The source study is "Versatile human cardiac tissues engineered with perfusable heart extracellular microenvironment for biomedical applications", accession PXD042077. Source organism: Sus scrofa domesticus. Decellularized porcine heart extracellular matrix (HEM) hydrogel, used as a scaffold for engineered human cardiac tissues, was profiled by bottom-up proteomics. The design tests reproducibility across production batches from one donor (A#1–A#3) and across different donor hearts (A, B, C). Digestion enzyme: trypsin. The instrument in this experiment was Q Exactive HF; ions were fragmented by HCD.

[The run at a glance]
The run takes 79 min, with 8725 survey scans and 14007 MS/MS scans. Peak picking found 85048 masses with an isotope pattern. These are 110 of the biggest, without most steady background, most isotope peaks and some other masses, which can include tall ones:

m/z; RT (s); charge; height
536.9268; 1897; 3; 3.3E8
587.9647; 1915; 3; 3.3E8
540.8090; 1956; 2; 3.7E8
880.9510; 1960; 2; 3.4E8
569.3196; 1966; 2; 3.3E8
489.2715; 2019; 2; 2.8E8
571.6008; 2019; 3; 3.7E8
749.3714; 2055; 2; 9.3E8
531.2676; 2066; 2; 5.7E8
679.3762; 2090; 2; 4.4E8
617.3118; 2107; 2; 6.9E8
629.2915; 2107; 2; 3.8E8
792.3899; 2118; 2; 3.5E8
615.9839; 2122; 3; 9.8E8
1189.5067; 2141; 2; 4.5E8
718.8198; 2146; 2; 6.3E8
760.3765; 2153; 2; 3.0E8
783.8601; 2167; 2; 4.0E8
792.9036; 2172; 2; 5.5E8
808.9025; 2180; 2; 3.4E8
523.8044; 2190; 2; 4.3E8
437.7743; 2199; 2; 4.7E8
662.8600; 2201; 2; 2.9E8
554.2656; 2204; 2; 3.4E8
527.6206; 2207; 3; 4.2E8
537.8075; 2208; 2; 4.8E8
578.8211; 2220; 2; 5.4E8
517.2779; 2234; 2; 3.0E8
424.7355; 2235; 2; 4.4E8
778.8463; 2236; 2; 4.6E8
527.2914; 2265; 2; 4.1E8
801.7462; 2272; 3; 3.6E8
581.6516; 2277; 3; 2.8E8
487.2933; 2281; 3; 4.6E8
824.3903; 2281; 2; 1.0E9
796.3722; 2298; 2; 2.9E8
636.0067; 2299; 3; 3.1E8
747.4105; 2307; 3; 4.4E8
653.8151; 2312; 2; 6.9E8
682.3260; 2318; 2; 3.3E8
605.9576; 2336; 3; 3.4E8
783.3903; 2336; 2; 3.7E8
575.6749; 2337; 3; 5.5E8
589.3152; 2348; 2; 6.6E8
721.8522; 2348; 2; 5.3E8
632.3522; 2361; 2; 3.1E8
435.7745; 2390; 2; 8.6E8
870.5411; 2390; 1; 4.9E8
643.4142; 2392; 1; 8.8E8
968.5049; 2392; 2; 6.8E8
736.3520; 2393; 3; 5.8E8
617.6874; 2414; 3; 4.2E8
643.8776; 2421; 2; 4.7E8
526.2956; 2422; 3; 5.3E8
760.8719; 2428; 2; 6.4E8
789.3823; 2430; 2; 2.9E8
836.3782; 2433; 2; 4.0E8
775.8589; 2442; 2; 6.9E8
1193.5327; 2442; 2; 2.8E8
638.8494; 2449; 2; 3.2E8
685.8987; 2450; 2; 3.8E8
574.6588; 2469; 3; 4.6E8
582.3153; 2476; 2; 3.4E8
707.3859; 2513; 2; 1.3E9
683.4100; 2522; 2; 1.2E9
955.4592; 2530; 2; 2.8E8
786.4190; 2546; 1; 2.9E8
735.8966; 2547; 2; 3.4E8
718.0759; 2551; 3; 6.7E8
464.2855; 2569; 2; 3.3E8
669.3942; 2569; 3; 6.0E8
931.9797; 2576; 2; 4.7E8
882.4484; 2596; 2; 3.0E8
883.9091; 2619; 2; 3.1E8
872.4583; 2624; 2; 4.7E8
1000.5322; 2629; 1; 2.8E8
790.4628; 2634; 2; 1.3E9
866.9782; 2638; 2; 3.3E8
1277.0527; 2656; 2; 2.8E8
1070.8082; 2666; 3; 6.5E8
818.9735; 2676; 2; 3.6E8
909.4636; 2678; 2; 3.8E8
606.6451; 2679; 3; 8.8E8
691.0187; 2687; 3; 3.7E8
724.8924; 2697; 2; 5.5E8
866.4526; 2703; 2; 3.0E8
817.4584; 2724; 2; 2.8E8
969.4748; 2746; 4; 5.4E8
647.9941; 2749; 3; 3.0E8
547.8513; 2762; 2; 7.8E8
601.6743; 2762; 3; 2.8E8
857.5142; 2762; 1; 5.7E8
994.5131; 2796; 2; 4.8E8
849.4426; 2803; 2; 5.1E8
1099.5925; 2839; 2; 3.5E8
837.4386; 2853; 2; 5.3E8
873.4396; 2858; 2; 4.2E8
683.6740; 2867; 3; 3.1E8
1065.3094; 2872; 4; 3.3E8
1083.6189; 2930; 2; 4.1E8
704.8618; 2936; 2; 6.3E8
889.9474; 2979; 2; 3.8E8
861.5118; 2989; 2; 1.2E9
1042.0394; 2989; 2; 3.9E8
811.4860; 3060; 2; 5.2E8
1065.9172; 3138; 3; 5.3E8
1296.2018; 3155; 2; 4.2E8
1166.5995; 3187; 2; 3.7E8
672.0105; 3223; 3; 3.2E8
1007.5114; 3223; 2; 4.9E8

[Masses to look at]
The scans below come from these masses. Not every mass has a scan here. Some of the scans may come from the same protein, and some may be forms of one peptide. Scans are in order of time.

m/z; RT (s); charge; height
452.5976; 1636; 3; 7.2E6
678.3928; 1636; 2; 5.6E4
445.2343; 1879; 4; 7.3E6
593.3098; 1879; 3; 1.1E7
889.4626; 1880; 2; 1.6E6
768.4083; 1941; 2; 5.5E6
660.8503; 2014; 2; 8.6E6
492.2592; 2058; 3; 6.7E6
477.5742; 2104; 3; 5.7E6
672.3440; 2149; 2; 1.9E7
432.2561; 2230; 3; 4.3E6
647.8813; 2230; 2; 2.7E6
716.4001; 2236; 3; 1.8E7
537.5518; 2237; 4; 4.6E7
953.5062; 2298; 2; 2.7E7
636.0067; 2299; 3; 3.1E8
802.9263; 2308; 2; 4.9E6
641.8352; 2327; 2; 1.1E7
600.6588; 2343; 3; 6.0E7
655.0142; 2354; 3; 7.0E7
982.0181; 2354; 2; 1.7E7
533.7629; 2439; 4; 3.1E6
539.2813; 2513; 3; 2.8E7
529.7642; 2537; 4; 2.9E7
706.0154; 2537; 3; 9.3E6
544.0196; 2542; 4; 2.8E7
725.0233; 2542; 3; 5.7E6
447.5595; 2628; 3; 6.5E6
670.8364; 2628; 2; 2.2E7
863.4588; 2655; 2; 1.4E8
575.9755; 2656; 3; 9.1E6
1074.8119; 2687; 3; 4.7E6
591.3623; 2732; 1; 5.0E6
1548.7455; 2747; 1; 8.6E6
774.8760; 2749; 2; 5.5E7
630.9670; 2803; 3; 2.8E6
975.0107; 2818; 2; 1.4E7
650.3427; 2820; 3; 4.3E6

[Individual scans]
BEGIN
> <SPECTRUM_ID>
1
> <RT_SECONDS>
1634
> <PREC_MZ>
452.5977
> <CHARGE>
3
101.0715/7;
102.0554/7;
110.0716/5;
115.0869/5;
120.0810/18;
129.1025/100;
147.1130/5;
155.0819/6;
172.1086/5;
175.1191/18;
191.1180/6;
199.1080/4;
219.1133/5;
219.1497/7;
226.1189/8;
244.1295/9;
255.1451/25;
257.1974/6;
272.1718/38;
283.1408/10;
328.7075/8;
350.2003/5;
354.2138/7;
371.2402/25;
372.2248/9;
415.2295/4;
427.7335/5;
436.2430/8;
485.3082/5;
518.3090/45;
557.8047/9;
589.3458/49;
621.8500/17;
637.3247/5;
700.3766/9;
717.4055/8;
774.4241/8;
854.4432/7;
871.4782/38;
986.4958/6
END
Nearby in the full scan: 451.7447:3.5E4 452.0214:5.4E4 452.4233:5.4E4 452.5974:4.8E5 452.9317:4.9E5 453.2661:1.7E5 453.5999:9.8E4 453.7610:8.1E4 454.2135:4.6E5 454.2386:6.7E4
Candidate peptides:
* IKKDPGQAFVPR 0.99
Protein: Alpha-1,4 glucan phosphorylase (A0A4X1V5I1)
Peak identities:
101.0715 → imm(Q)
120.0810 → imm(F)
155.0819 → PG internal
175.1191 → y1+
191.1180 → AF-CO internal
219.1133 → AF internal
244.1295 → KD internal
255.1451 → y2-NH3+
257.1974 → KK internal
272.1718 → y2+
283.1408 → PGQ internal
354.2138 → y3-NH3+
371.2402 → y3+
372.2248 → KKD internal
427.7335 → y8-NH3++
436.2430 → y8++
485.3082 → b4+
518.3090 → y4+
557.8047 → y10++
589.3458 → y5+
621.8500 → y11++
700.3766 → y6-NH3+
717.4055 → y6+
774.4241 → y7+
871.4782 → y8+

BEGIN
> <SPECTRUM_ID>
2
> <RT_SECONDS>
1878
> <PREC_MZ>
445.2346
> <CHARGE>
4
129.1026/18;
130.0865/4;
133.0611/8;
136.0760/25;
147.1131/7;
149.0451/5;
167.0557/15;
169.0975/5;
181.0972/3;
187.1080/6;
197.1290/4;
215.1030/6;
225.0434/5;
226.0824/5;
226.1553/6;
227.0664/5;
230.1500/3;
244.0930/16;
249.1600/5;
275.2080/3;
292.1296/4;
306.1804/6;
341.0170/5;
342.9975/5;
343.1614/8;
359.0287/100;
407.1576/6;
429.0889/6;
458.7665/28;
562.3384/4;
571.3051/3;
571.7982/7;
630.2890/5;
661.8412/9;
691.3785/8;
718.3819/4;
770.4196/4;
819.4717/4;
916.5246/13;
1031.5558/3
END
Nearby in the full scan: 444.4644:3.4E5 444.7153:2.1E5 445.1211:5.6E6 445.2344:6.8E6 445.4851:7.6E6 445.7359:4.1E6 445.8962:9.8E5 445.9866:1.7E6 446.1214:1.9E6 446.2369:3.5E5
Candidate peptides:
* VDQLYQDPKEWTKK 0.99
Protein: Alpha-1,4 glucan phosphorylase (A0A4X1V5I1)
Peak identities:
129.1026 → y1-H2O+
130.0865 → y1-NH3+
136.0760 → imm(Y)
147.1131 → y1+
187.1080 → a2+
215.1030 → b2+
275.2080 → y2+
306.1804 → y7+++
343.1614 → b3+
407.1576 → YQD internal
458.7665 → y7++
562.3384 → y4+
571.3051 → y9-H2O++
571.7982 → y9-NH3++
661.8412 → y10++
691.3785 → y5+
718.3819 → y11++
770.4196 → PKEWTK internal
819.4717 → y6+
916.5246 → y7+
1031.5558 → y8+

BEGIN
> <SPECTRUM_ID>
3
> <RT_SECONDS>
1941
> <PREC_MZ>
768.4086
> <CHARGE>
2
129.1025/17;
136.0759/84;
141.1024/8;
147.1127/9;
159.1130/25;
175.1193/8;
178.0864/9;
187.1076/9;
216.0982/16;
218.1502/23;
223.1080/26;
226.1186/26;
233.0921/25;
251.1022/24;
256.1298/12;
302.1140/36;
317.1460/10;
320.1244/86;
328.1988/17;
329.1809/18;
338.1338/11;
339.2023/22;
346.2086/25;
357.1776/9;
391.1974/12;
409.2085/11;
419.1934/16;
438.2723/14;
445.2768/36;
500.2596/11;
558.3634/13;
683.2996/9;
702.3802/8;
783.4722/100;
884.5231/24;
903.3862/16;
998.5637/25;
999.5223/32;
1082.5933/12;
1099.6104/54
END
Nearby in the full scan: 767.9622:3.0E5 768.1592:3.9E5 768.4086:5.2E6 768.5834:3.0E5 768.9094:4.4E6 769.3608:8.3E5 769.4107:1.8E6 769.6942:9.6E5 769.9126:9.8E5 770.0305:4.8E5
Candidate peptides:
* YSSVTNTPQIVQAK 0.99
Protein: Nebulin-related-anchoring protein (A0A8D0WAQ0)
Peak identities:
129.1025 → y1-H2O+
136.0759 → imm(Y)
147.1127 → y1+
159.1130 → SV-CO internal
187.1076 → SV internal
216.0982 → TN internal
218.1502 → y2+
223.1080 → a2+
226.1186 → PQ internal
233.0921 → b2-H2O+
251.1022 → b2+
317.1460 → TNT internal
320.1244 → b3-H2O+
328.1988 → y3-H2O+
329.1809 → y3-NH3+
338.1338 → b3+
339.2023 → PQI internal
346.2086 → y3+
419.1934 → b4-H2O+
438.2723 → PQIV internal
445.2768 → y4+
558.3634 → y5+
783.4722 → y7+
884.5231 → y8+
998.5637 → y9+
1082.5933 → y10-NH3+
1099.6104 → y10+

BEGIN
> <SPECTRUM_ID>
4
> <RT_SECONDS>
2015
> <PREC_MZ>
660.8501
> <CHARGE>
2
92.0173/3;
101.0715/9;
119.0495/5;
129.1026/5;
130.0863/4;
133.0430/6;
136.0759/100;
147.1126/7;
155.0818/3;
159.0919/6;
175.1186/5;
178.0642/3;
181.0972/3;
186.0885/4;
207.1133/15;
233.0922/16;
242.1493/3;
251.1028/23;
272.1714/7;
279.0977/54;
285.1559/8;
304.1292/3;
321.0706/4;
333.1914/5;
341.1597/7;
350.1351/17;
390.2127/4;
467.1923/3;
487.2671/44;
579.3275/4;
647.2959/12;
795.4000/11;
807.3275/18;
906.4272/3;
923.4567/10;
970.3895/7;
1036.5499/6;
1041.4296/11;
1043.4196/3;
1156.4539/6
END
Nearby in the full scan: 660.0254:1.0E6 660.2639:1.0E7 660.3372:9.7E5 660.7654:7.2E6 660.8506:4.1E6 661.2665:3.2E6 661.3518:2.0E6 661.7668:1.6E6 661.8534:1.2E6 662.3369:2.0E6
Candidate peptides:
* VGQLQSELQYR 0.99
Protein: Nebulin-related-anchoring protein (A0A8D0WAQ0)
Peak identities:
101.0715 → imm(Q)
129.1026 → a2+
136.0759 → imm(Y)
175.1186 → y1+
285.1559 → b3+
579.3275 → y4+
795.4000 → y6+
906.4272 → y7-NH3+
923.4567 → y7+
1036.5499 → y8+

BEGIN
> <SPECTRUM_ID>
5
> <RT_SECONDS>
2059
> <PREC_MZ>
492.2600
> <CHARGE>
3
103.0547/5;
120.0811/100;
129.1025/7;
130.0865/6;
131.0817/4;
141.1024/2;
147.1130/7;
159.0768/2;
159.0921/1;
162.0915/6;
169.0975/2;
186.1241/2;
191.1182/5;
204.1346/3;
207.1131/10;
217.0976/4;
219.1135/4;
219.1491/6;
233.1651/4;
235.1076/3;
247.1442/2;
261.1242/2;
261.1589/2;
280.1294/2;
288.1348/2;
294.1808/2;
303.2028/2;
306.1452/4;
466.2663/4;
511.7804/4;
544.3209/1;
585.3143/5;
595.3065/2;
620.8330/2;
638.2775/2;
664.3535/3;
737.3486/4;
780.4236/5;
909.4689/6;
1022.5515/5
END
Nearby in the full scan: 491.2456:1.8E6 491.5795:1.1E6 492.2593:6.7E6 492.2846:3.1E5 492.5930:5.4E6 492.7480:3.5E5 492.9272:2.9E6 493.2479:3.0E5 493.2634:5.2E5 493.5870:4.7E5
Candidate peptides:
* FSAFLEK[Carbamidomethyl]EYGVK 0.70
Protein: Alpha-1,4 glucan phosphorylase (A0A4X1V5I1), if the peptide is right
Peak identities:
120.0811 → imm(F)
129.1025 → y1-H2O+
130.0865 → y1-NH3+
131.0817 → SA-CO internal
147.1130 → y1+
159.0768 → SA internal
191.1182 → AF-CO internal
207.1131 → a2+
217.0976 → b2-H2O+
219.1135 → AF internal
233.1651 → FL-CO internal
235.1076 → b2+
261.1589 → FL internal
288.1348 → b3-H2O+
303.2028 → y3+
306.1452 → b3+
466.2663 → y4+
511.7804 → y8++
585.3143 → y9++
595.3065 → y5+
620.8330 → y10++
664.3535 → y11++
780.4236 → y6+
909.4689 → y7+
1022.5515 → y8+

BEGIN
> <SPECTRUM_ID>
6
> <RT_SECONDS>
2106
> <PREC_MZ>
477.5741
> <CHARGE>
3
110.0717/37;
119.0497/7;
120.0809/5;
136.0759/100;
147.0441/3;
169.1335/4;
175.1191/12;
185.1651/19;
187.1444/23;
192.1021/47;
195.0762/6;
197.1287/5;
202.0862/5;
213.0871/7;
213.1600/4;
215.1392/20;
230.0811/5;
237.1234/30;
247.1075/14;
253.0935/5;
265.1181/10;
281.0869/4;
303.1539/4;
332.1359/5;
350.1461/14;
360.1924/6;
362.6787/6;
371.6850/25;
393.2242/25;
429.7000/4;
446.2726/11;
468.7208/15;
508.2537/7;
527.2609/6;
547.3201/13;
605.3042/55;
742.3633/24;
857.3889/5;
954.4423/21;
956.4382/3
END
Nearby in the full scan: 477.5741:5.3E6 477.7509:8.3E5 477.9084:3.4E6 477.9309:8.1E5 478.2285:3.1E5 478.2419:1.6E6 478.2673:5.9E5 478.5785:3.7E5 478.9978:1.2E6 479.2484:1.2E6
Candidate peptides:
* YTLVPDHPDFAR 0.99
Protein: Nebulin-related-anchoring protein (A0A8D0WAQ0)
Peak identities:
110.0717 → imm(H)
120.0809 → imm(F)
136.0759 → imm(Y)
169.1335 → VP-CO internal
175.1191 → y1+
185.1651 → LV-CO internal
187.1444 → TL-CO internal
197.1287 → VP internal
213.0871 → PD internal
213.1600 → LV internal
215.1392 → TL internal
237.1234 → a2+
247.1075 → b2-H2O+
253.0935 → DH internal
265.1181 → b2+
303.1539 → y5++
350.1461 → PDH internal
360.1924 → b3-H2O+
362.6787 → y6-H2O++
371.6850 → y6++
393.2242 → y3+
468.7208 → y8-H2O++
508.2537 → y4+
527.2609 → y9++
605.3042 → y5+
742.3633 → y6+
857.3889 → y7+
954.4423 → y8+

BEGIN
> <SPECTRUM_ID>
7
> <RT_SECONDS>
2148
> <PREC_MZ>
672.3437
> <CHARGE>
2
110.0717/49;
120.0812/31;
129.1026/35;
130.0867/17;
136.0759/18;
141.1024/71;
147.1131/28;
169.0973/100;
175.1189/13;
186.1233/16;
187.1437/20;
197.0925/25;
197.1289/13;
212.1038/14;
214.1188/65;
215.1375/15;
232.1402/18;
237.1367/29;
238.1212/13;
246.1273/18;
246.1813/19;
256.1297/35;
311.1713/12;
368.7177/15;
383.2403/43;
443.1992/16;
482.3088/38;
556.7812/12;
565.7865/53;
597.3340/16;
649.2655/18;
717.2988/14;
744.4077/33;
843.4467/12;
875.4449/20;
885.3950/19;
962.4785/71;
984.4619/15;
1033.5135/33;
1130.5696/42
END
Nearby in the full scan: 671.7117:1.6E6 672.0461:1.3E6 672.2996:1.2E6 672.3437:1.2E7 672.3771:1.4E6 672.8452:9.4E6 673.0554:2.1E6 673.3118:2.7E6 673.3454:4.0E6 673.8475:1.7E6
Candidate peptides:
* VNPASMFDVHVK 0.99
Protein: Alpha-1,4 glucan phosphorylase (A0A4X1V5I1)
Peak identities:
110.0717 → imm(H)
120.0812 → imm(F)
129.1026 → y1-H2O+
130.0867 → y1-NH3+
141.1024 → PA-CO internal
147.1131 → y1+
169.0973 → PA internal
186.1233 → a2+
197.0925 → b2-NH3+
212.1038 → NP internal
214.1188 → b2+
237.1367 → VH internal
238.1212 → PAS-H2O internal
246.1813 → y2+
256.1297 → PAS internal
311.1713 → b3+
383.2403 → y3+
482.3088 → y4+
556.7812 → y10-H2O++
565.7865 → y10++
597.3340 → y5+
649.2655 → PASMFD internal
744.4077 → y6+
875.4449 → y7+
962.4785 → y8+
1033.5135 → y9+
1130.5696 → y10+

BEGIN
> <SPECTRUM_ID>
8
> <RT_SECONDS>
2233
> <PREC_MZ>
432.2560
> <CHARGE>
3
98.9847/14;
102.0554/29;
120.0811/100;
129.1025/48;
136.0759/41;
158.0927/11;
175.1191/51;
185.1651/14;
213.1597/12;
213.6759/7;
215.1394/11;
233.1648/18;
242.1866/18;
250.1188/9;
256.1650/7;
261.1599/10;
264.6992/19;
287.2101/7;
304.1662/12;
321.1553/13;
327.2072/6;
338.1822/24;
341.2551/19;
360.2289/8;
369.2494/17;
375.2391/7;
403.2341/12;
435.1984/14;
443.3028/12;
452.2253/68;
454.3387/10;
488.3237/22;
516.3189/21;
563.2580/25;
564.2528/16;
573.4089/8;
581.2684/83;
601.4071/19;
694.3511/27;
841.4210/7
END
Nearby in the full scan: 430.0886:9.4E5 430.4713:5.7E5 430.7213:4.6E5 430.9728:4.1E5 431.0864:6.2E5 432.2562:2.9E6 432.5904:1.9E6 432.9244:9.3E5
Candidate peptides:
* LKVIFLENYR 0.98
Protein: Alpha-1,4 glucan phosphorylase (A0A4X1V5I1)
Peak identities:
102.0554 → imm(E)
120.0811 → imm(F)
136.0759 → imm(Y)
158.0927 → y1-NH3+
175.1191 → y1+
185.1651 → VI-CO internal
213.1597 → VI internal
233.1648 → IF-CO internal
242.1866 → b2+
261.1599 → IF internal
321.1553 → y2-NH3+
338.1822 → y2+
341.2551 → b3+
360.2289 → VIF internal
435.1984 → y3-NH3+
452.2253 → y3+
454.3387 → b4+
488.3237 → KVIF internal
563.2580 → y4-H2O+
573.4089 → a5+
581.2684 → y4+
601.4071 → b5+
694.3511 → y5+
841.4210 → y6+

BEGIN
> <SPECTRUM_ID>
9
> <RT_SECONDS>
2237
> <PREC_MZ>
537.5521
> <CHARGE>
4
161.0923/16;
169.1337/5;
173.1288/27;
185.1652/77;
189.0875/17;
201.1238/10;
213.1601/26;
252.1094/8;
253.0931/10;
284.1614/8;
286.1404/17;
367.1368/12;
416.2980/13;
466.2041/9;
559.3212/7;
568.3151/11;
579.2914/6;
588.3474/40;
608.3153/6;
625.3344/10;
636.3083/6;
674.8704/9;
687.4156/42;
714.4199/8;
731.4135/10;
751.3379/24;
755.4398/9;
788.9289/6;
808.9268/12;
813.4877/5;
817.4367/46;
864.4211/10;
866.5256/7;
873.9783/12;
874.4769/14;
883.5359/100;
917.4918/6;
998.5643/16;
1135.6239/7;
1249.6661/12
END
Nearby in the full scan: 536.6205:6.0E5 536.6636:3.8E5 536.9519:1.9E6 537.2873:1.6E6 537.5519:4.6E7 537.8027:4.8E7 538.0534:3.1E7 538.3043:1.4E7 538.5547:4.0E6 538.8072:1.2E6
Candidate peptides:
* LVTSIGDIVNHDPVVGDRLK 0.99
Protein: Alpha-1,4 glucan phosphorylase (A0A4X1V5I1)
Peak identities:
161.0923 → TS-CO internal
173.1288 → VT-CO internal
185.1652 → a2+
189.0875 → TS internal
201.1238 → VT internal
213.1601 → b2+
252.1094 → NH internal
253.0931 → HD internal
286.1404 → IGD internal
367.1368 → NHD internal
416.2980 → y3+
466.2041 → VNHD internal
568.3151 → y10++
588.3474 → y5+
625.3344 → y11++
674.8704 → y12++
687.4156 → y6+
731.4135 → y13++
788.9289 → y14++
817.4367 → y15++
873.9783 → y16++
874.4769 → y16++ isotope
883.5359 → y8+
917.4918 → y17++
998.5643 → y9+
1135.6239 → y10+
1249.6661 → y11+

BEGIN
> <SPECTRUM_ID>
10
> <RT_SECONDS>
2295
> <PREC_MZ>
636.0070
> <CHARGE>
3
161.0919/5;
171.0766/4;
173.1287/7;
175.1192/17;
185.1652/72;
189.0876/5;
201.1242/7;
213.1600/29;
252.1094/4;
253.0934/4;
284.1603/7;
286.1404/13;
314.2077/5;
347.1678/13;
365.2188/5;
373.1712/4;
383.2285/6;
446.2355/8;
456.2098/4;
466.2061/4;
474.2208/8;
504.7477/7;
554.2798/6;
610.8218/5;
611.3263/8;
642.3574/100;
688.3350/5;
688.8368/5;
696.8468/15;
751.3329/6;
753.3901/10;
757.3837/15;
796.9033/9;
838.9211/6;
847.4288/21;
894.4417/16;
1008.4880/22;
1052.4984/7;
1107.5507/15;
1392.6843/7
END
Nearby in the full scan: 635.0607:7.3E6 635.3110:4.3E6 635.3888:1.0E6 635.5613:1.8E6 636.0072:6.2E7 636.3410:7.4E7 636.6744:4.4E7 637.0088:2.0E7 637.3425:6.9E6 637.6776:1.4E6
Compared with scan 9, the neutral mass is about 241.18 Da lighter. Recurring here: that scan's b2+. Moved by the same mass: scan 9's y3+ to 175.1192 (y1+ here), y5+ to 347.1678 (y3+ here), y6+ to 446.2355 (y4+ here), y8+ to 642.3574 (y6+ here), y9+ to 757.3837 (y7+ here).
Candidate peptides:
* LVTSIGDIVNHDPVVGDR 0.99
Protein: Alpha-1,4 glucan phosphorylase (A0A4X1V5I1)
Peak identities:
161.0919 → TS-CO internal
171.0766 → TS-H2O internal
173.1287 → VT-CO internal
175.1192 → y1+
185.1652 → a2+
189.0876 → TS internal
201.1242 → VT internal
213.1600 → b2+
252.1094 → NH internal
253.0934 → HD internal
286.1404 → IGD internal
314.2077 → b3+
347.1678 → y3+
373.1712 → SIGD internal
383.2285 → b4-H2O+
446.2355 → y4+
466.2061 → VNHD internal
504.7477 → y9++
554.2798 → y10++
610.8218 → y11++
611.3263 → y11++ isotope
642.3574 → y6+
688.3350 → y13-NH3++
688.8368 → y13-NH3++ isotope
696.8468 → y13++
753.3901 → y14++
757.3837 → y7+
796.9033 → y15++
838.9211 → y16-NH3++
847.4288 → y16++
894.4417 → y8+
1008.4880 → y9+
1107.5507 → y10+
1392.6843 → y13+

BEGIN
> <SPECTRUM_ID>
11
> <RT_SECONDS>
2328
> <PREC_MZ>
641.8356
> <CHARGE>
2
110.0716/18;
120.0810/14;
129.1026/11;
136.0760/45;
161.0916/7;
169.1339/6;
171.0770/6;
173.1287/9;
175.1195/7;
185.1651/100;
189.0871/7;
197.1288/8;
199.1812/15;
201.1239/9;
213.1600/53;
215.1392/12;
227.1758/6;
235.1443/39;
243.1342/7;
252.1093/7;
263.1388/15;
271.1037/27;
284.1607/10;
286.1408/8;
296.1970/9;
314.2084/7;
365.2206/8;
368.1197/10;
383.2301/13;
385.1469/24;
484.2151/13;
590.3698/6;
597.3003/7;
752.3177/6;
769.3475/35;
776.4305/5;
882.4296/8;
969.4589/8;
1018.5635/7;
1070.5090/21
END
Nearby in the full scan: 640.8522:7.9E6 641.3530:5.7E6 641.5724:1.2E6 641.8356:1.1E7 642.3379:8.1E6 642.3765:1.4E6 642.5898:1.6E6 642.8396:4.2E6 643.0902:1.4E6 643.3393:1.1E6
Against scan 10, the neutral mass is about 623.34 Da lighter. The peaks in common include that scan's b2+ and b3+. Shifted by that mass: that scan's y8+ to 271.1037 (y2+ here), y9+ to 385.1469 (y3+ here), y10+ to 484.2151 (y4+ here), y13+ to 769.3475 (y7+ here).
Candidate peptides:
* LVTSIGDIVNHD 0.99
Protein: Alpha-1,4 glucan phosphorylase (A0A4X1V5I1)
Peak identities:
110.0716 → imm(H)
161.0916 → TS-CO internal
171.0770 → TS-H2O internal
173.1287 → VT-CO internal
185.1651 → a2+
189.0871 → TS internal
201.1239 → VT internal
213.1600 → b2+
252.1093 → NH internal
271.1037 → y2+
286.1408 → IGD internal
296.1970 → b3-H2O+
314.2084 → b3+
368.1197 → y3-NH3+
383.2301 → b4-H2O+
385.1469 → y3+
484.2151 → y4+
597.3003 → y5+
752.3177 → y7-NH3+
769.3475 → y7+
882.4296 → y8+
969.4589 → y9+
1070.5090 → y10+

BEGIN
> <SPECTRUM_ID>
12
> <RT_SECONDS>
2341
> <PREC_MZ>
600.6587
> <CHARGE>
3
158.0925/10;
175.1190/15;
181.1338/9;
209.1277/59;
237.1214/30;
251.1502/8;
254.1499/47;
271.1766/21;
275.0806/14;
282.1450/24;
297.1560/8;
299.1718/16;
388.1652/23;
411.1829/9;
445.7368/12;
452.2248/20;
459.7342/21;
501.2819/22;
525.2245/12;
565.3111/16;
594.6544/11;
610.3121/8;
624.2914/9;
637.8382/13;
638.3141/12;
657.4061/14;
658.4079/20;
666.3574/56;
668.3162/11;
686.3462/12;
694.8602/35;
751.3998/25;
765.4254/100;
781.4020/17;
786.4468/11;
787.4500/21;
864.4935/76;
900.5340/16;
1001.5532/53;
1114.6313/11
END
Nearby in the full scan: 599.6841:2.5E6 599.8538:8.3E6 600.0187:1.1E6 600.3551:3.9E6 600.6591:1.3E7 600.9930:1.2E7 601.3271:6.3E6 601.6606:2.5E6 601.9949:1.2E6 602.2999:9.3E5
Candidate peptides:
* [Carbamidomethyl]-QLLNC[Carbamidomethyl]LHVVTLYNR 0.65
Protein: Alpha-1,4 glucan phosphorylase (A0A4X1V5I1), if the peptide is right
Peak identities:
158.0925 → a1+
175.1190 → y1+
251.1502 → LH internal
271.1766 → a2+
275.0806 → NC[Carbamidomethyl] internal
282.1450 → b2-NH3+
299.1718 → b2+
388.1652 → LNC[Carbamidomethyl] internal
411.1829 → C[Carbamidomethyl]LH internal
452.2248 → y3+
459.7342 → b7-H2O++
501.2819 → y8++
525.2245 → NC[Carbamidomethyl]LH internal
565.3111 → y4+
594.6544 → p-H2O+++
637.8382 → y10++
666.3574 → y5+
668.3162 → b5-H2O+
686.3462 → y11-NH3++
694.8602 → y11++
751.3998 → y12++
765.4254 → y6+
781.4020 → b6-H2O+
864.4935 → y7+
1001.5532 → y8+
1114.6313 → y9+

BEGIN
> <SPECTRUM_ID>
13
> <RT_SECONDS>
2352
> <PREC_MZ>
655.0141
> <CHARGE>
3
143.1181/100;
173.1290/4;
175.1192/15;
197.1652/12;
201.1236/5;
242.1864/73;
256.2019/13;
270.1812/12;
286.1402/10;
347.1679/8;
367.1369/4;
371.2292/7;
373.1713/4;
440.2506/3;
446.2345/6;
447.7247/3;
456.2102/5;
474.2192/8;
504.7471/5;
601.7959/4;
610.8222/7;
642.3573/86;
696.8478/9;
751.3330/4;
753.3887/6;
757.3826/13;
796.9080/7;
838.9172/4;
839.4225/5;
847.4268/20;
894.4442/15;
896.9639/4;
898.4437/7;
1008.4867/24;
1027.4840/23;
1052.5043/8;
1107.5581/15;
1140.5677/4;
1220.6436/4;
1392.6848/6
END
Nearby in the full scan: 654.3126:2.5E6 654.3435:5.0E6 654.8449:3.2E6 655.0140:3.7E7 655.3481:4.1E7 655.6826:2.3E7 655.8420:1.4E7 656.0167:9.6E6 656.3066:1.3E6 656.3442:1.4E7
Compared with scan 10, this peptide measures about 57.02 Da heavier. Shared peaks include scan 10's y9++, y10+, y11++, y13+, y13++, y14++, y15++ and y16++. Shifted by that mass: scan 10's b2+ to 270.1812, b3+ to 371.2292.
Candidate peptides:
* [Carbamidomethyl]-LVTSIGDIVNHDPVVGDR 0.85
Protein: Alpha-1,4 glucan phosphorylase (A0A4X1V5I1)
Peak identities:
143.1181 → a1+
173.1290 → VT-CO internal
175.1192 → y1+
201.1236 → VT internal
242.1864 → a2+
270.1812 → b2+
286.1402 → IGD internal
347.1679 → y3+
367.1369 → NHD internal
371.2292 → b3+
373.1713 → SIGD internal
440.2506 → b4-H2O+
446.2345 → y4+
447.7247 → y8++
504.7471 → y9++
610.8222 → y11++
642.3573 → y6+
696.8478 → y13++
753.3887 → y14++
757.3826 → y7+
796.9080 → y15++
838.9172 → y16-NH3++
839.4225 → y16-NH3++ isotope
847.4268 → y16++
894.4442 → y8+
896.9639 → y17++
1008.4867 → y9+
1107.5581 → y10+
1220.6436 → y11+
1392.6848 → y13+

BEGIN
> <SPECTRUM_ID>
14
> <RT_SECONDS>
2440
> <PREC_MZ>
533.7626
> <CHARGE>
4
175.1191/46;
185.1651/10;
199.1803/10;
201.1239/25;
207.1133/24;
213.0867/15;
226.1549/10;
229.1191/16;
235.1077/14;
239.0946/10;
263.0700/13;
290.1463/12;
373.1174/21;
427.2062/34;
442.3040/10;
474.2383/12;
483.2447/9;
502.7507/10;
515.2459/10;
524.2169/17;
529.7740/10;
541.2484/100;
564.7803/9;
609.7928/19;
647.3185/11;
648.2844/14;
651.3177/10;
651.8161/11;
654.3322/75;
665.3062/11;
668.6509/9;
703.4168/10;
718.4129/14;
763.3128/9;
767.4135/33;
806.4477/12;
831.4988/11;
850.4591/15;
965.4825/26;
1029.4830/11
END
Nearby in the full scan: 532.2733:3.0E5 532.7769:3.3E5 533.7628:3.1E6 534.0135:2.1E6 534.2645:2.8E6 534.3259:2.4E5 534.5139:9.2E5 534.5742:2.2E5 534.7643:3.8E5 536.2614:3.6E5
Candidate peptides:
* KPDC[Carbamidomethyl]FKDLVDM[Oxidation]LLNHDR 0.99
Protein: Alpha-1,4 glucan phosphorylase (A0A4X1V5I1)
Peak identities:
175.1191 → y1+
201.1239 → DL-CO internal
213.0867 → PD internal
226.1549 → b2+
229.1191 → DL internal
263.0700 → DM[Oxidation] internal
290.1463 → y2+
373.1174 → PDC[Carbamidomethyl] internal
427.2062 → y3+
483.2447 → y8-CH4SO++
502.7507 → b8++
515.2459 → y8++
524.2169 → y4-NH3+
541.2484 → y4+
564.7803 → y9++
609.7928 → b10++
648.2844 → b5+
654.3322 → y5+
668.6509 → y16+++
763.3128 → PDC[Carbamidomethyl]FKD internal
767.4135 → y6+
850.4591 → y7-CH4SO+
965.4825 → y8-CH4SO+
1029.4830 → y8+

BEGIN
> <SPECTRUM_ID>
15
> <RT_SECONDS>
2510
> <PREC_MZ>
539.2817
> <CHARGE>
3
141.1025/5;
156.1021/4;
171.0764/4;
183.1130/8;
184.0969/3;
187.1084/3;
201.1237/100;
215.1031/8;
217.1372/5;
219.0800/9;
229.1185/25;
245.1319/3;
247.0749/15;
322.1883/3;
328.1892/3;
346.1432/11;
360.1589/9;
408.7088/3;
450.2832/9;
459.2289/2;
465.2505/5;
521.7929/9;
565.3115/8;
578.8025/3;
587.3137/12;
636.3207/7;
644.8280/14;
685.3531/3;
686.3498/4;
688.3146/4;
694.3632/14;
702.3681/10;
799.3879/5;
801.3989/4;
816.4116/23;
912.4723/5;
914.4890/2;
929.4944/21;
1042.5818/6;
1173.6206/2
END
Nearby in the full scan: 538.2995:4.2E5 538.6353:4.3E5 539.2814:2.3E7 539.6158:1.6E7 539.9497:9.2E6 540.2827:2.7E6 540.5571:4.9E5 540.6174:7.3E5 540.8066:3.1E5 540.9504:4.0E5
Candidate peptides:
* DLVDMLLNHDRFK 0.99
Protein: Alpha-1,4 glucan phosphorylase (A0A4X1V5I1)
Peak identities:
187.1084 → VD-CO internal
201.1237 → a2+
215.1031 → VD internal
217.1372 → ML-CO internal
219.0800 → DM-CO internal
229.1185 → b2+
245.1319 → ML internal
247.0749 → DM internal
328.1892 → b3+
346.1432 → VDM internal
360.1589 → DML internal
408.7088 → y6++
450.2832 → y3+
459.2289 → LVDM internal
465.2505 → y7++
521.7929 → y8++
565.3115 → y4+
578.8025 → y9-NH3++
587.3137 → y9++
636.3207 → y10-NH3++
644.8280 → y10++
694.3632 → y11++
702.3681 → y5+
799.3879 → y6-NH3+
816.4116 → y6+
912.4723 → y7-NH3+
929.4944 → y7+
1042.5818 → y8+
1173.6206 → y9+

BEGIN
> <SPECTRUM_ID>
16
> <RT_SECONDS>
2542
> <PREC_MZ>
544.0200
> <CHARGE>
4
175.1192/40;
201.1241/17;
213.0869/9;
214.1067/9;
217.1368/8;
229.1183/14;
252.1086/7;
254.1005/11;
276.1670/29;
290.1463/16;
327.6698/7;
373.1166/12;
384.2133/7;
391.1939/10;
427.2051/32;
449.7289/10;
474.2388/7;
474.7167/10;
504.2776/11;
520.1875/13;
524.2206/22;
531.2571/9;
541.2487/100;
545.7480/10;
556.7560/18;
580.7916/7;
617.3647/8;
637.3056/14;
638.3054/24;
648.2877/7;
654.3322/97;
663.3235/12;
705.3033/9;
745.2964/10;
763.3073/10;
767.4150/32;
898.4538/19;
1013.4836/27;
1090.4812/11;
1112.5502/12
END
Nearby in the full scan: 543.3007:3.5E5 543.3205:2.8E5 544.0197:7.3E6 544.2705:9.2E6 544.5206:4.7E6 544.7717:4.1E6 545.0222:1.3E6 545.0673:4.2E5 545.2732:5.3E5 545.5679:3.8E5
Against scan 14, the neutral mass is about 41.03 Da heavier. Shared peaks include scan 14's y1+, y2+, y3+, y4+, y5+ and y6+.
Candidate peptides:
* [Carbamidomethyl]-KPDC[Carbamidomethyl]FKDLVDMLLNHDR 0.85
Protein: Alpha-1,4 glucan phosphorylase (A0A4X1V5I1)
Peak identities:
175.1192 → y1+
201.1241 → DL-CO internal
213.0869 → PD internal
214.1067 → y3++
229.1183 → DL internal
252.1086 → NH internal
290.1463 → y2+
327.6698 → y5++
373.1166 → PDC[Carbamidomethyl] internal
384.2133 → y6++
427.2051 → y3+
449.7289 → y7++
474.7167 → b7++
520.1875 → PDC[Carbamidomethyl]F internal
524.2206 → y4-NH3+
531.2571 → b8++
541.2487 → y4+
580.7916 → b9++
637.3056 → y5-NH3+
638.3054 → b10++
654.3322 → y5+
663.3235 → y16+++
705.3033 → b5+
763.3073 → PDC[Carbamidomethyl]FKD internal
767.4150 → y6+
898.4538 → y7+
1013.4836 → y8+
1112.5502 → y9+

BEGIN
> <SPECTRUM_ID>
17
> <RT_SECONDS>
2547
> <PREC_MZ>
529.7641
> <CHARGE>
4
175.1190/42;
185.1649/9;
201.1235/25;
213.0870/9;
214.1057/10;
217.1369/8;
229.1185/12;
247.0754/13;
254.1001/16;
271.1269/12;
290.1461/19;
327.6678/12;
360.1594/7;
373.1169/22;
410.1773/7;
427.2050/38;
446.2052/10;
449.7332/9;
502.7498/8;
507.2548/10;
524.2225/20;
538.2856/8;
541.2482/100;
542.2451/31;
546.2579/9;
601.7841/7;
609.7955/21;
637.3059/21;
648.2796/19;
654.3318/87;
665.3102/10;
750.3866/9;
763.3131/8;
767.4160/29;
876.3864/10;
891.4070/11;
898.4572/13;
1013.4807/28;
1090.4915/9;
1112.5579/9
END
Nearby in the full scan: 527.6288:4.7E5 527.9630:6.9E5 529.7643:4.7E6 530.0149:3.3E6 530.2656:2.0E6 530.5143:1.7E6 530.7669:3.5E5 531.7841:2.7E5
Relative to scan 16, the neutral mass is about 57.02 Da lighter. Shared peaks include scan 16's y4+, y5+, y5++, y6+, y7+, y7++, y8+ and y9+. Shifted by that mass, divided by the ion's charge: that scan's b5+ to 648.2796, b7++ to 446.2052, b8++ to 502.7498, b10++ to 609.7955.
Candidate peptides:
* KPDC[Carbamidomethyl]FKDLVDMLLNHDR 0.99
Protein: Alpha-1,4 glucan phosphorylase (A0A4X1V5I1)
Peak identities:
175.1190 → y1+
201.1235 → DL-CO internal
213.0870 → PD internal
214.1057 → y3++
229.1185 → DL internal
247.0754 → DM internal
271.1269 → y4++
290.1461 → y2+
327.6678 → y5++
360.1594 → DML internal
373.1169 → PDC[Carbamidomethyl] internal
410.1773 → y3-NH3+
427.2050 → y3+
446.2052 → b7++
449.7332 → y7++
502.7498 → b8++
524.2225 → y4-NH3+
541.2482 → y4+
609.7955 → b10++
637.3059 → y5-NH3+
648.2796 → b5+
654.3318 → y5+
750.3866 → y6-NH3+
763.3131 → PDC[Carbamidomethyl]FKD internal
767.4160 → y6+
891.4070 → b7+
898.4572 → y7+
1013.4807 → y8+
1112.5579 → y9+

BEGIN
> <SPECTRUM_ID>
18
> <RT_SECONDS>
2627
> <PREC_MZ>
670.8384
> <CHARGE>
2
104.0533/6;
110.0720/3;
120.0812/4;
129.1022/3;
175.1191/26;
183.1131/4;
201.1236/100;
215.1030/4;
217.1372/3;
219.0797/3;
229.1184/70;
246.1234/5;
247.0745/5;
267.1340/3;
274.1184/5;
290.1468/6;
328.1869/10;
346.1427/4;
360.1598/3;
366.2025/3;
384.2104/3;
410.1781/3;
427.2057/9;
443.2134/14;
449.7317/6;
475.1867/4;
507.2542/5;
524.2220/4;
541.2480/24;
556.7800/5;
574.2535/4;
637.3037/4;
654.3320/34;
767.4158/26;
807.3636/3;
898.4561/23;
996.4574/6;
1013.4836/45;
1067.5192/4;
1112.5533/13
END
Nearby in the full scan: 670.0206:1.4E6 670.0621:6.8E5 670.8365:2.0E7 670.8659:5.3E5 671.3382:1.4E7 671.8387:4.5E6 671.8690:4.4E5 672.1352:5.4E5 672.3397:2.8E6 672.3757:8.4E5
Compared with scan 15, this peptide measures about 275.16 Da lighter. Recurring here: that scan's b2+ and b3+. Moved by the same mass: scan 15's y3+ to 175.1191 (y1+ here), y4+ to 290.1468 (y2+ here), y5+ to 427.2057 (y3+ here), y6+ to 541.2480 (y4+ here), y7+ to 654.3320 (y5+ here).
Candidate peptides:
* DLVDMLLNHDR 0.99
Protein: Alpha-1,4 glucan phosphorylase (A0A4X1V5I1)
Peak identities:
104.0533 → imm(M)
110.0720 → imm(H)
175.1191 → y1+
201.1236 → a2+
215.1030 → VD internal
219.0797 → DM-CO internal
229.1184 → b2+
247.0745 → DM internal
290.1468 → y2+
328.1869 → b3+
346.1427 → VDM internal
360.1598 → DML internal
384.2104 → y6++
410.1781 → y3-NH3+
427.2057 → y3+
443.2134 → b4+
449.7317 → y7++
524.2220 → y4-NH3+
541.2480 → y4+
556.7800 → y9++
574.2535 → b5+
637.3037 → y5-NH3+
654.3320 → y5+
767.4158 → y6+
898.4561 → y7+
996.4574 → y8-NH3+
1013.4836 → y8+
1112.5533 → y9+

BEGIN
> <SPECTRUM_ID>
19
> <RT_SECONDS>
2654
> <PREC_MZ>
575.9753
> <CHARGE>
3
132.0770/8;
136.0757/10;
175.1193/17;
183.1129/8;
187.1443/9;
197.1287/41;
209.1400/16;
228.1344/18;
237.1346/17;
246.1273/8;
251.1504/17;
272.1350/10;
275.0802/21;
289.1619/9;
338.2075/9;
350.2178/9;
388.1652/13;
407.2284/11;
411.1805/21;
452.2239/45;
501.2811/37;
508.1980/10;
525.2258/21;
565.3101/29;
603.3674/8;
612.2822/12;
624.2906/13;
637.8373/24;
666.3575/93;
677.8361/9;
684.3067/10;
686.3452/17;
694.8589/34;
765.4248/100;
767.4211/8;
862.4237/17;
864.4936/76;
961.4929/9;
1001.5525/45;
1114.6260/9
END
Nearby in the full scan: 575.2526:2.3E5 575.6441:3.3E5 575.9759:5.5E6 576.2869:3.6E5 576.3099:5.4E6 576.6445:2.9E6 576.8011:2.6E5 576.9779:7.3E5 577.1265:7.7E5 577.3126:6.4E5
Candidate peptides:
* [Gln->pyro-Glu]-QLLNC[Carbamidomethyl]LHVVTLYNR 0.99
Protein: Alpha-1,4 glucan phosphorylase (A0A4X1V5I1)
Peak identities:
136.0757 → imm(Y)
175.1193 → y1+
197.1287 → a2+
209.1400 → HV-CO internal
228.1344 → LN internal
237.1346 → HV internal
251.1504 → LH internal
272.1350 → y2-NH3+
275.0802 → NC[Carbamidomethyl] internal
289.1619 → y2+
338.2075 → b3+
350.2178 → LHV internal
388.1652 → LNC[Carbamidomethyl] internal
411.1805 → C[Carbamidomethyl]LH internal
452.2239 → y3+
501.2811 → y8++
525.2258 → NC[Carbamidomethyl]LH internal
565.3101 → y4+
612.2822 → b5+
666.3575 → y5+
686.3452 → y11-NH3++
694.8589 → y11++
765.4248 → y6+
862.4237 → b7+
864.4936 → y7+
961.4929 → b8+
1001.5525 → y8+

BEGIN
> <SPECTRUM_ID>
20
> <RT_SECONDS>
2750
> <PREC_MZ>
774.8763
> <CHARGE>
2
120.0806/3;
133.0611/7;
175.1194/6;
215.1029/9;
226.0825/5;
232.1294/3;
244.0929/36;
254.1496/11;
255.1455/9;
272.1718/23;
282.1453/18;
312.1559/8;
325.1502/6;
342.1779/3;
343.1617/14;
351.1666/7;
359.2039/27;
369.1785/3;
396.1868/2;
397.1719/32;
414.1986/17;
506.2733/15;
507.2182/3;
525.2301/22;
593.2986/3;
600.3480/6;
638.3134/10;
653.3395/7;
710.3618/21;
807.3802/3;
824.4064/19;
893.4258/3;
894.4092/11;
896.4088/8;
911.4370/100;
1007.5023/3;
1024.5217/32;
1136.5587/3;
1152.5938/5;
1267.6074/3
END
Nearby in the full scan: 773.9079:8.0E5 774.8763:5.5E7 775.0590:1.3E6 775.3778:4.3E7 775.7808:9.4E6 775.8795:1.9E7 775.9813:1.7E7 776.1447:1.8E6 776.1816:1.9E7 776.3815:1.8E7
Candidate peptides:
* [Gln->pyro-Glu]-QAVDQISNGFFSPR 0.99
Protein: Alpha-1,4 glucan phosphorylase (A0A4X1V5I1)
Peak identities:
120.0806 → imm(F)
175.1194 → y1+
215.1029 → VD internal
244.0929 → DQ internal
254.1496 → a3+
255.1455 → y2-NH3+
272.1718 → y2+
282.1453 → b3+
342.1779 → y3-NH3+
343.1617 → VDQ internal
359.2039 → y3+
369.1785 → a4+
397.1719 → b4+
414.1986 → AVDQ internal
506.2733 → y4+
507.2182 → b5-H2O+
525.2301 → b5+
638.3134 → b6+
653.3395 → y5+
710.3618 → y6+
807.3802 → y7-NH3+
824.4064 → y7+
893.4258 → y8-H2O+
894.4092 → y8-NH3+
896.4088 → b9+
911.4370 → y8+
1007.5023 → y9-NH3+
1024.5217 → y9+
1267.6074 → y11+

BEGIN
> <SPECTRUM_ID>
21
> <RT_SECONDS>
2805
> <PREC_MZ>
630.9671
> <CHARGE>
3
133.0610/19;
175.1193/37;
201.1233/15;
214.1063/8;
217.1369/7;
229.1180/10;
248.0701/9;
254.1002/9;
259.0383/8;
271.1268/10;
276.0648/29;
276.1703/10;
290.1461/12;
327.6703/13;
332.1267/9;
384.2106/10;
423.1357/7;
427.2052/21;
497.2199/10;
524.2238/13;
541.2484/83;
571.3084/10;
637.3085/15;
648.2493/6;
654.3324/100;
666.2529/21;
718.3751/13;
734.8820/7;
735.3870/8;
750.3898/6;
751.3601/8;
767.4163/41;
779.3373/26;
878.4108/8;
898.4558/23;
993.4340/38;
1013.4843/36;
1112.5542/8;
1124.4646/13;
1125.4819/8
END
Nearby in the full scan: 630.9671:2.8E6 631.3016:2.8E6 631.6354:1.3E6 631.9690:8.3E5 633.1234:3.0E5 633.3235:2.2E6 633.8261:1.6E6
Compared with scan 17, this peptide measures about 225.15 Da lighter. Shared peaks include that scan's y4+, y4++, y5+, y5++, y6+, y7+, y8+ and y9+. Shifted by that mass, divided by the ion's charge: scan 17's b5+ to 423.1357 (b3+ here), b7+ to 666.2529 (b5+ here), b10++ to 497.2199 (b8++ here).
Candidate peptides:
* DC[Carbamidomethyl]FKDLVDMLLNHDR 0.99
Protein: Alpha-1,4 glucan phosphorylase (A0A4X1V5I1)
Peak identities:
175.1193 → y1+
201.1233 → DL-CO internal
214.1063 → y3++
229.1180 → DL internal
248.0701 → a2+
271.1268 → y4++
276.0648 → b2+
276.1703 → FK internal
290.1461 → y2+
327.6703 → y5++
384.2106 → y6++
423.1357 → b3+
427.2052 → y3+
497.2199 → b8++
524.2238 → y4-NH3+
541.2484 → y4+
637.3085 → y5-NH3+
648.2493 → b5-H2O+
654.3324 → y5+
666.2529 → b5+
734.8820 → y12++
735.3870 → y12++ isotope
750.3898 → y6-NH3+
767.4163 → y6+
779.3373 → b6+
878.4108 → b7+
898.4558 → y7+
993.4340 → b8+
1013.4843 → y8+
1112.5542 → y9+

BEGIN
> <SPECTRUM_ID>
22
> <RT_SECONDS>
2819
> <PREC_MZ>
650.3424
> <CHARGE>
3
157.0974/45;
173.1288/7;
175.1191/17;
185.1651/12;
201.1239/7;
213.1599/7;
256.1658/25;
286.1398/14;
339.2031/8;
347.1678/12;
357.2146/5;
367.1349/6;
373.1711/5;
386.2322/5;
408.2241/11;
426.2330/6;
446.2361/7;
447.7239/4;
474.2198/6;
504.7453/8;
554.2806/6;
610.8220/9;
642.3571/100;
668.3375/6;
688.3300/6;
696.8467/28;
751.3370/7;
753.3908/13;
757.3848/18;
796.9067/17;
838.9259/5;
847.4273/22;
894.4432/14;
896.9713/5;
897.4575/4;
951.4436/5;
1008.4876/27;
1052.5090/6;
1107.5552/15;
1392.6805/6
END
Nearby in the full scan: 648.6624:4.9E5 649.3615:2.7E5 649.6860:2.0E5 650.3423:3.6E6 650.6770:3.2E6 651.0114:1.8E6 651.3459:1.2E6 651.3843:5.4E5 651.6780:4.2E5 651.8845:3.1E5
Relative to scan 13, the neutral mass is about 14.02 Da lighter. Shared peaks include scan 13's y10+, y11++, y13+, y13++, y14++, y15++, y16++ and y17++. Moved by the same mass: that scan's b2+ to 256.1658, b3+ to 357.2146.
Candidate peptides:
* [Carbamyl]-LVTSIGDIVNHDPVVGDR 0.85
Protein: Alpha-1,4 glucan phosphorylase (A0A4X1V5I1)
Peak identities:
157.0974 → b1+
173.1288 → VT-CO internal
175.1191 → y1+
185.1651 → IV-CO internal
201.1239 → VT internal
213.1599 → IV internal
256.1658 → b2+
286.1398 → IGD internal
339.2031 → b3-H2O+
347.1678 → y3+
357.2146 → b3+
367.1349 → NHD internal
373.1711 → SIGD internal
426.2330 → b4-H2O+
446.2361 → y4+
447.7239 → y8++
504.7453 → y9++
554.2806 → y10++
610.8220 → y11++
642.3571 → y6+
668.3375 → y12++
688.3300 → y13-NH3++
696.8467 → y13++
753.3908 → y14++
757.3848 → y7+
796.9067 → y15++
847.4273 → y16++
894.4432 → y8+
896.9713 → y17++
1008.4876 → y9+
1107.5552 → y10+
1392.6805 → y13+

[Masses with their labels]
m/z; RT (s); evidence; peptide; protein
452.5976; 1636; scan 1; IKKDPGQAFVPR; Alpha-1,4 glucan phosphorylase (A0A4X1V5I1)
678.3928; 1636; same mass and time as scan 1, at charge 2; IKKDPGQAFVPR; Alpha-1,4 glucan phosphorylase (A0A4X1V5I1)
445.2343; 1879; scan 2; VDQLYQDPKEWTKK; Alpha-1,4 glucan phosphorylase (A0A4X1V5I1)
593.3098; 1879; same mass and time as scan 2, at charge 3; VDQLYQDPKEWTKK; Alpha-1,4 glucan phosphorylase (A0A4X1V5I1)
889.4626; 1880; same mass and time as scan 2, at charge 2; VDQLYQDPKEWTKK; Alpha-1,4 glucan phosphorylase (A0A4X1V5I1)
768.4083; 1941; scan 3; YSSVTNTPQIVQAK; Nebulin-related-anchoring protein (A0A8D0WAQ0)
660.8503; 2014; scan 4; VGQLQSELQYR; Nebulin-related-anchoring protein (A0A8D0WAQ0)
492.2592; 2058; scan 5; FSAFLEK[Carbamidomethyl]EYGVK (uncertain); Alpha-1,4 glucan phosphorylase (A0A4X1V5I1), if the peptide is right
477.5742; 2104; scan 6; YTLVPDHPDFAR; Nebulin-related-anchoring protein (A0A8D0WAQ0)
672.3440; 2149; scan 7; VNPASMFDVHVK; Alpha-1,4 glucan phosphorylase (A0A4X1V5I1)
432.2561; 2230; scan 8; LKVIFLENYR; Alpha-1,4 glucan phosphorylase (A0A4X1V5I1)
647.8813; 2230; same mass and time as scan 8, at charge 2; LKVIFLENYR; Alpha-1,4 glucan phosphorylase (A0A4X1V5I1)
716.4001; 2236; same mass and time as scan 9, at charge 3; LVTSIGDIVNHDPVVGDRLK; Alpha-1,4 glucan phosphorylase (A0A4X1V5I1)
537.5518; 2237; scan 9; LVTSIGDIVNHDPVVGDRLK; Alpha-1,4 glucan phosphorylase (A0A4X1V5I1)
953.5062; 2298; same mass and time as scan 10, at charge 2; LVTSIGDIVNHDPVVGDR; Alpha-1,4 glucan phosphorylase (A0A4X1V5I1)
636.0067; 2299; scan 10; LVTSIGDIVNHDPVVGDR; Alpha-1,4 glucan phosphorylase (A0A4X1V5I1)
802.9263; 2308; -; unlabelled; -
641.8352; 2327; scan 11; LVTSIGDIVNHD; Alpha-1,4 glucan phosphorylase (A0A4X1V5I1)
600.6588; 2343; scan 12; [Carbamidomethyl]-QLLNC[Carbamidomethyl]LHVVTLYNR (uncertain); Alpha-1,4 glucan phosphorylase (A0A4X1V5I1), if the peptide is right
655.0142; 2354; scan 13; [Carbamidomethyl]-LVTSIGDIVNHDPVVGDR; Alpha-1,4 glucan phosphorylase (A0A4X1V5I1)
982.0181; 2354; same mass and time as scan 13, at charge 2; [Carbamidomethyl]-LVTSIGDIVNHDPVVGDR; Alpha-1,4 glucan phosphorylase (A0A4X1V5I1)
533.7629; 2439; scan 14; KPDC[Carbamidomethyl]FKDLVDM[Oxidation]LLNHDR; Alpha-1,4 glucan phosphorylase (A0A4X1V5I1)
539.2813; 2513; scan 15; DLVDMLLNHDRFK; Alpha-1,4 glucan phosphorylase (A0A4X1V5I1)
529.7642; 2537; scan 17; KPDC[Carbamidomethyl]FKDLVDMLLNHDR; Alpha-1,4 glucan phosphorylase (A0A4X1V5I1)
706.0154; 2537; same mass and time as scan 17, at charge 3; KPDC[Carbamidomethyl]FKDLVDMLLNHDR; Alpha-1,4 glucan phosphorylase (A0A4X1V5I1)
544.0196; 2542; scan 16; [Carbamidomethyl]-KPDC[Carbamidomethyl]FKDLVDMLLNHDR; Alpha-1,4 glucan phosphorylase (A0A4X1V5I1)
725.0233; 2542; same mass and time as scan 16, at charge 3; [Carbamidomethyl]-KPDC[Carbamidomethyl]FKDLVDMLLNHDR; Alpha-1,4 glucan phosphorylase (A0A4X1V5I1)
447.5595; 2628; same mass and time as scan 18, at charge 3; DLVDMLLNHDR; Alpha-1,4 glucan phosphorylase (A0A4X1V5I1)
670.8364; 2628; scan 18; DLVDMLLNHDR; Alpha-1,4 glucan phosphorylase (A0A4X1V5I1)
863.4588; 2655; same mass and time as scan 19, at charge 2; [Gln->pyro-Glu]-QLLNC[Carbamidomethyl]LHVVTLYNR; Alpha-1,4 glucan phosphorylase (A0A4X1V5I1)
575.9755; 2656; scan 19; [Gln->pyro-Glu]-QLLNC[Carbamidomethyl]LHVVTLYNR; Alpha-1,4 glucan phosphorylase (A0A4X1V5I1)
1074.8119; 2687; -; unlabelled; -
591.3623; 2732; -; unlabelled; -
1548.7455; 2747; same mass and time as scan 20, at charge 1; [Gln->pyro-Glu]-QAVDQISNGFFSPR; Alpha-1,4 glucan phosphorylase (A0A4X1V5I1)
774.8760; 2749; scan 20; [Gln->pyro-Glu]-QAVDQISNGFFSPR; Alpha-1,4 glucan phosphorylase (A0A4X1V5I1)
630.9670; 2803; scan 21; DC[Carbamidomethyl]FKDLVDMLLNHDR; Alpha-1,4 glucan phosphorylase (A0A4X1V5I1)
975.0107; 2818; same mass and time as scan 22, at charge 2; [Carbamyl]-LVTSIGDIVNHDPVVGDR; Alpha-1,4 glucan phosphorylase (A0A4X1V5I1)
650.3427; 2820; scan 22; [Carbamyl]-LVTSIGDIVNHDPVVGDR; Alpha-1,4 glucan phosphorylase (A0A4X1V5I1)

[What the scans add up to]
- Scans 1, 2, 7, 8, 9, 10, 11, 13, 14, 15, 16, 17, 18, 19, 20, 21 and 22: 13 peptides of Alpha-1,4 glucan phosphorylase (A0A4X1V5I1). These scans cover residues 558-569, 577-602, 623-650, 741-773 and 788-801 of its 843 residues. Scans 5 and 12 may belong here too.
- Scans 3, 4 and 6: 3 peptides of Nebulin-related-anchoring protein (A0A8D0WAQ0). These scans cover residues 487-500, 1336-1346 and 1490-1501 of its 1727 residues.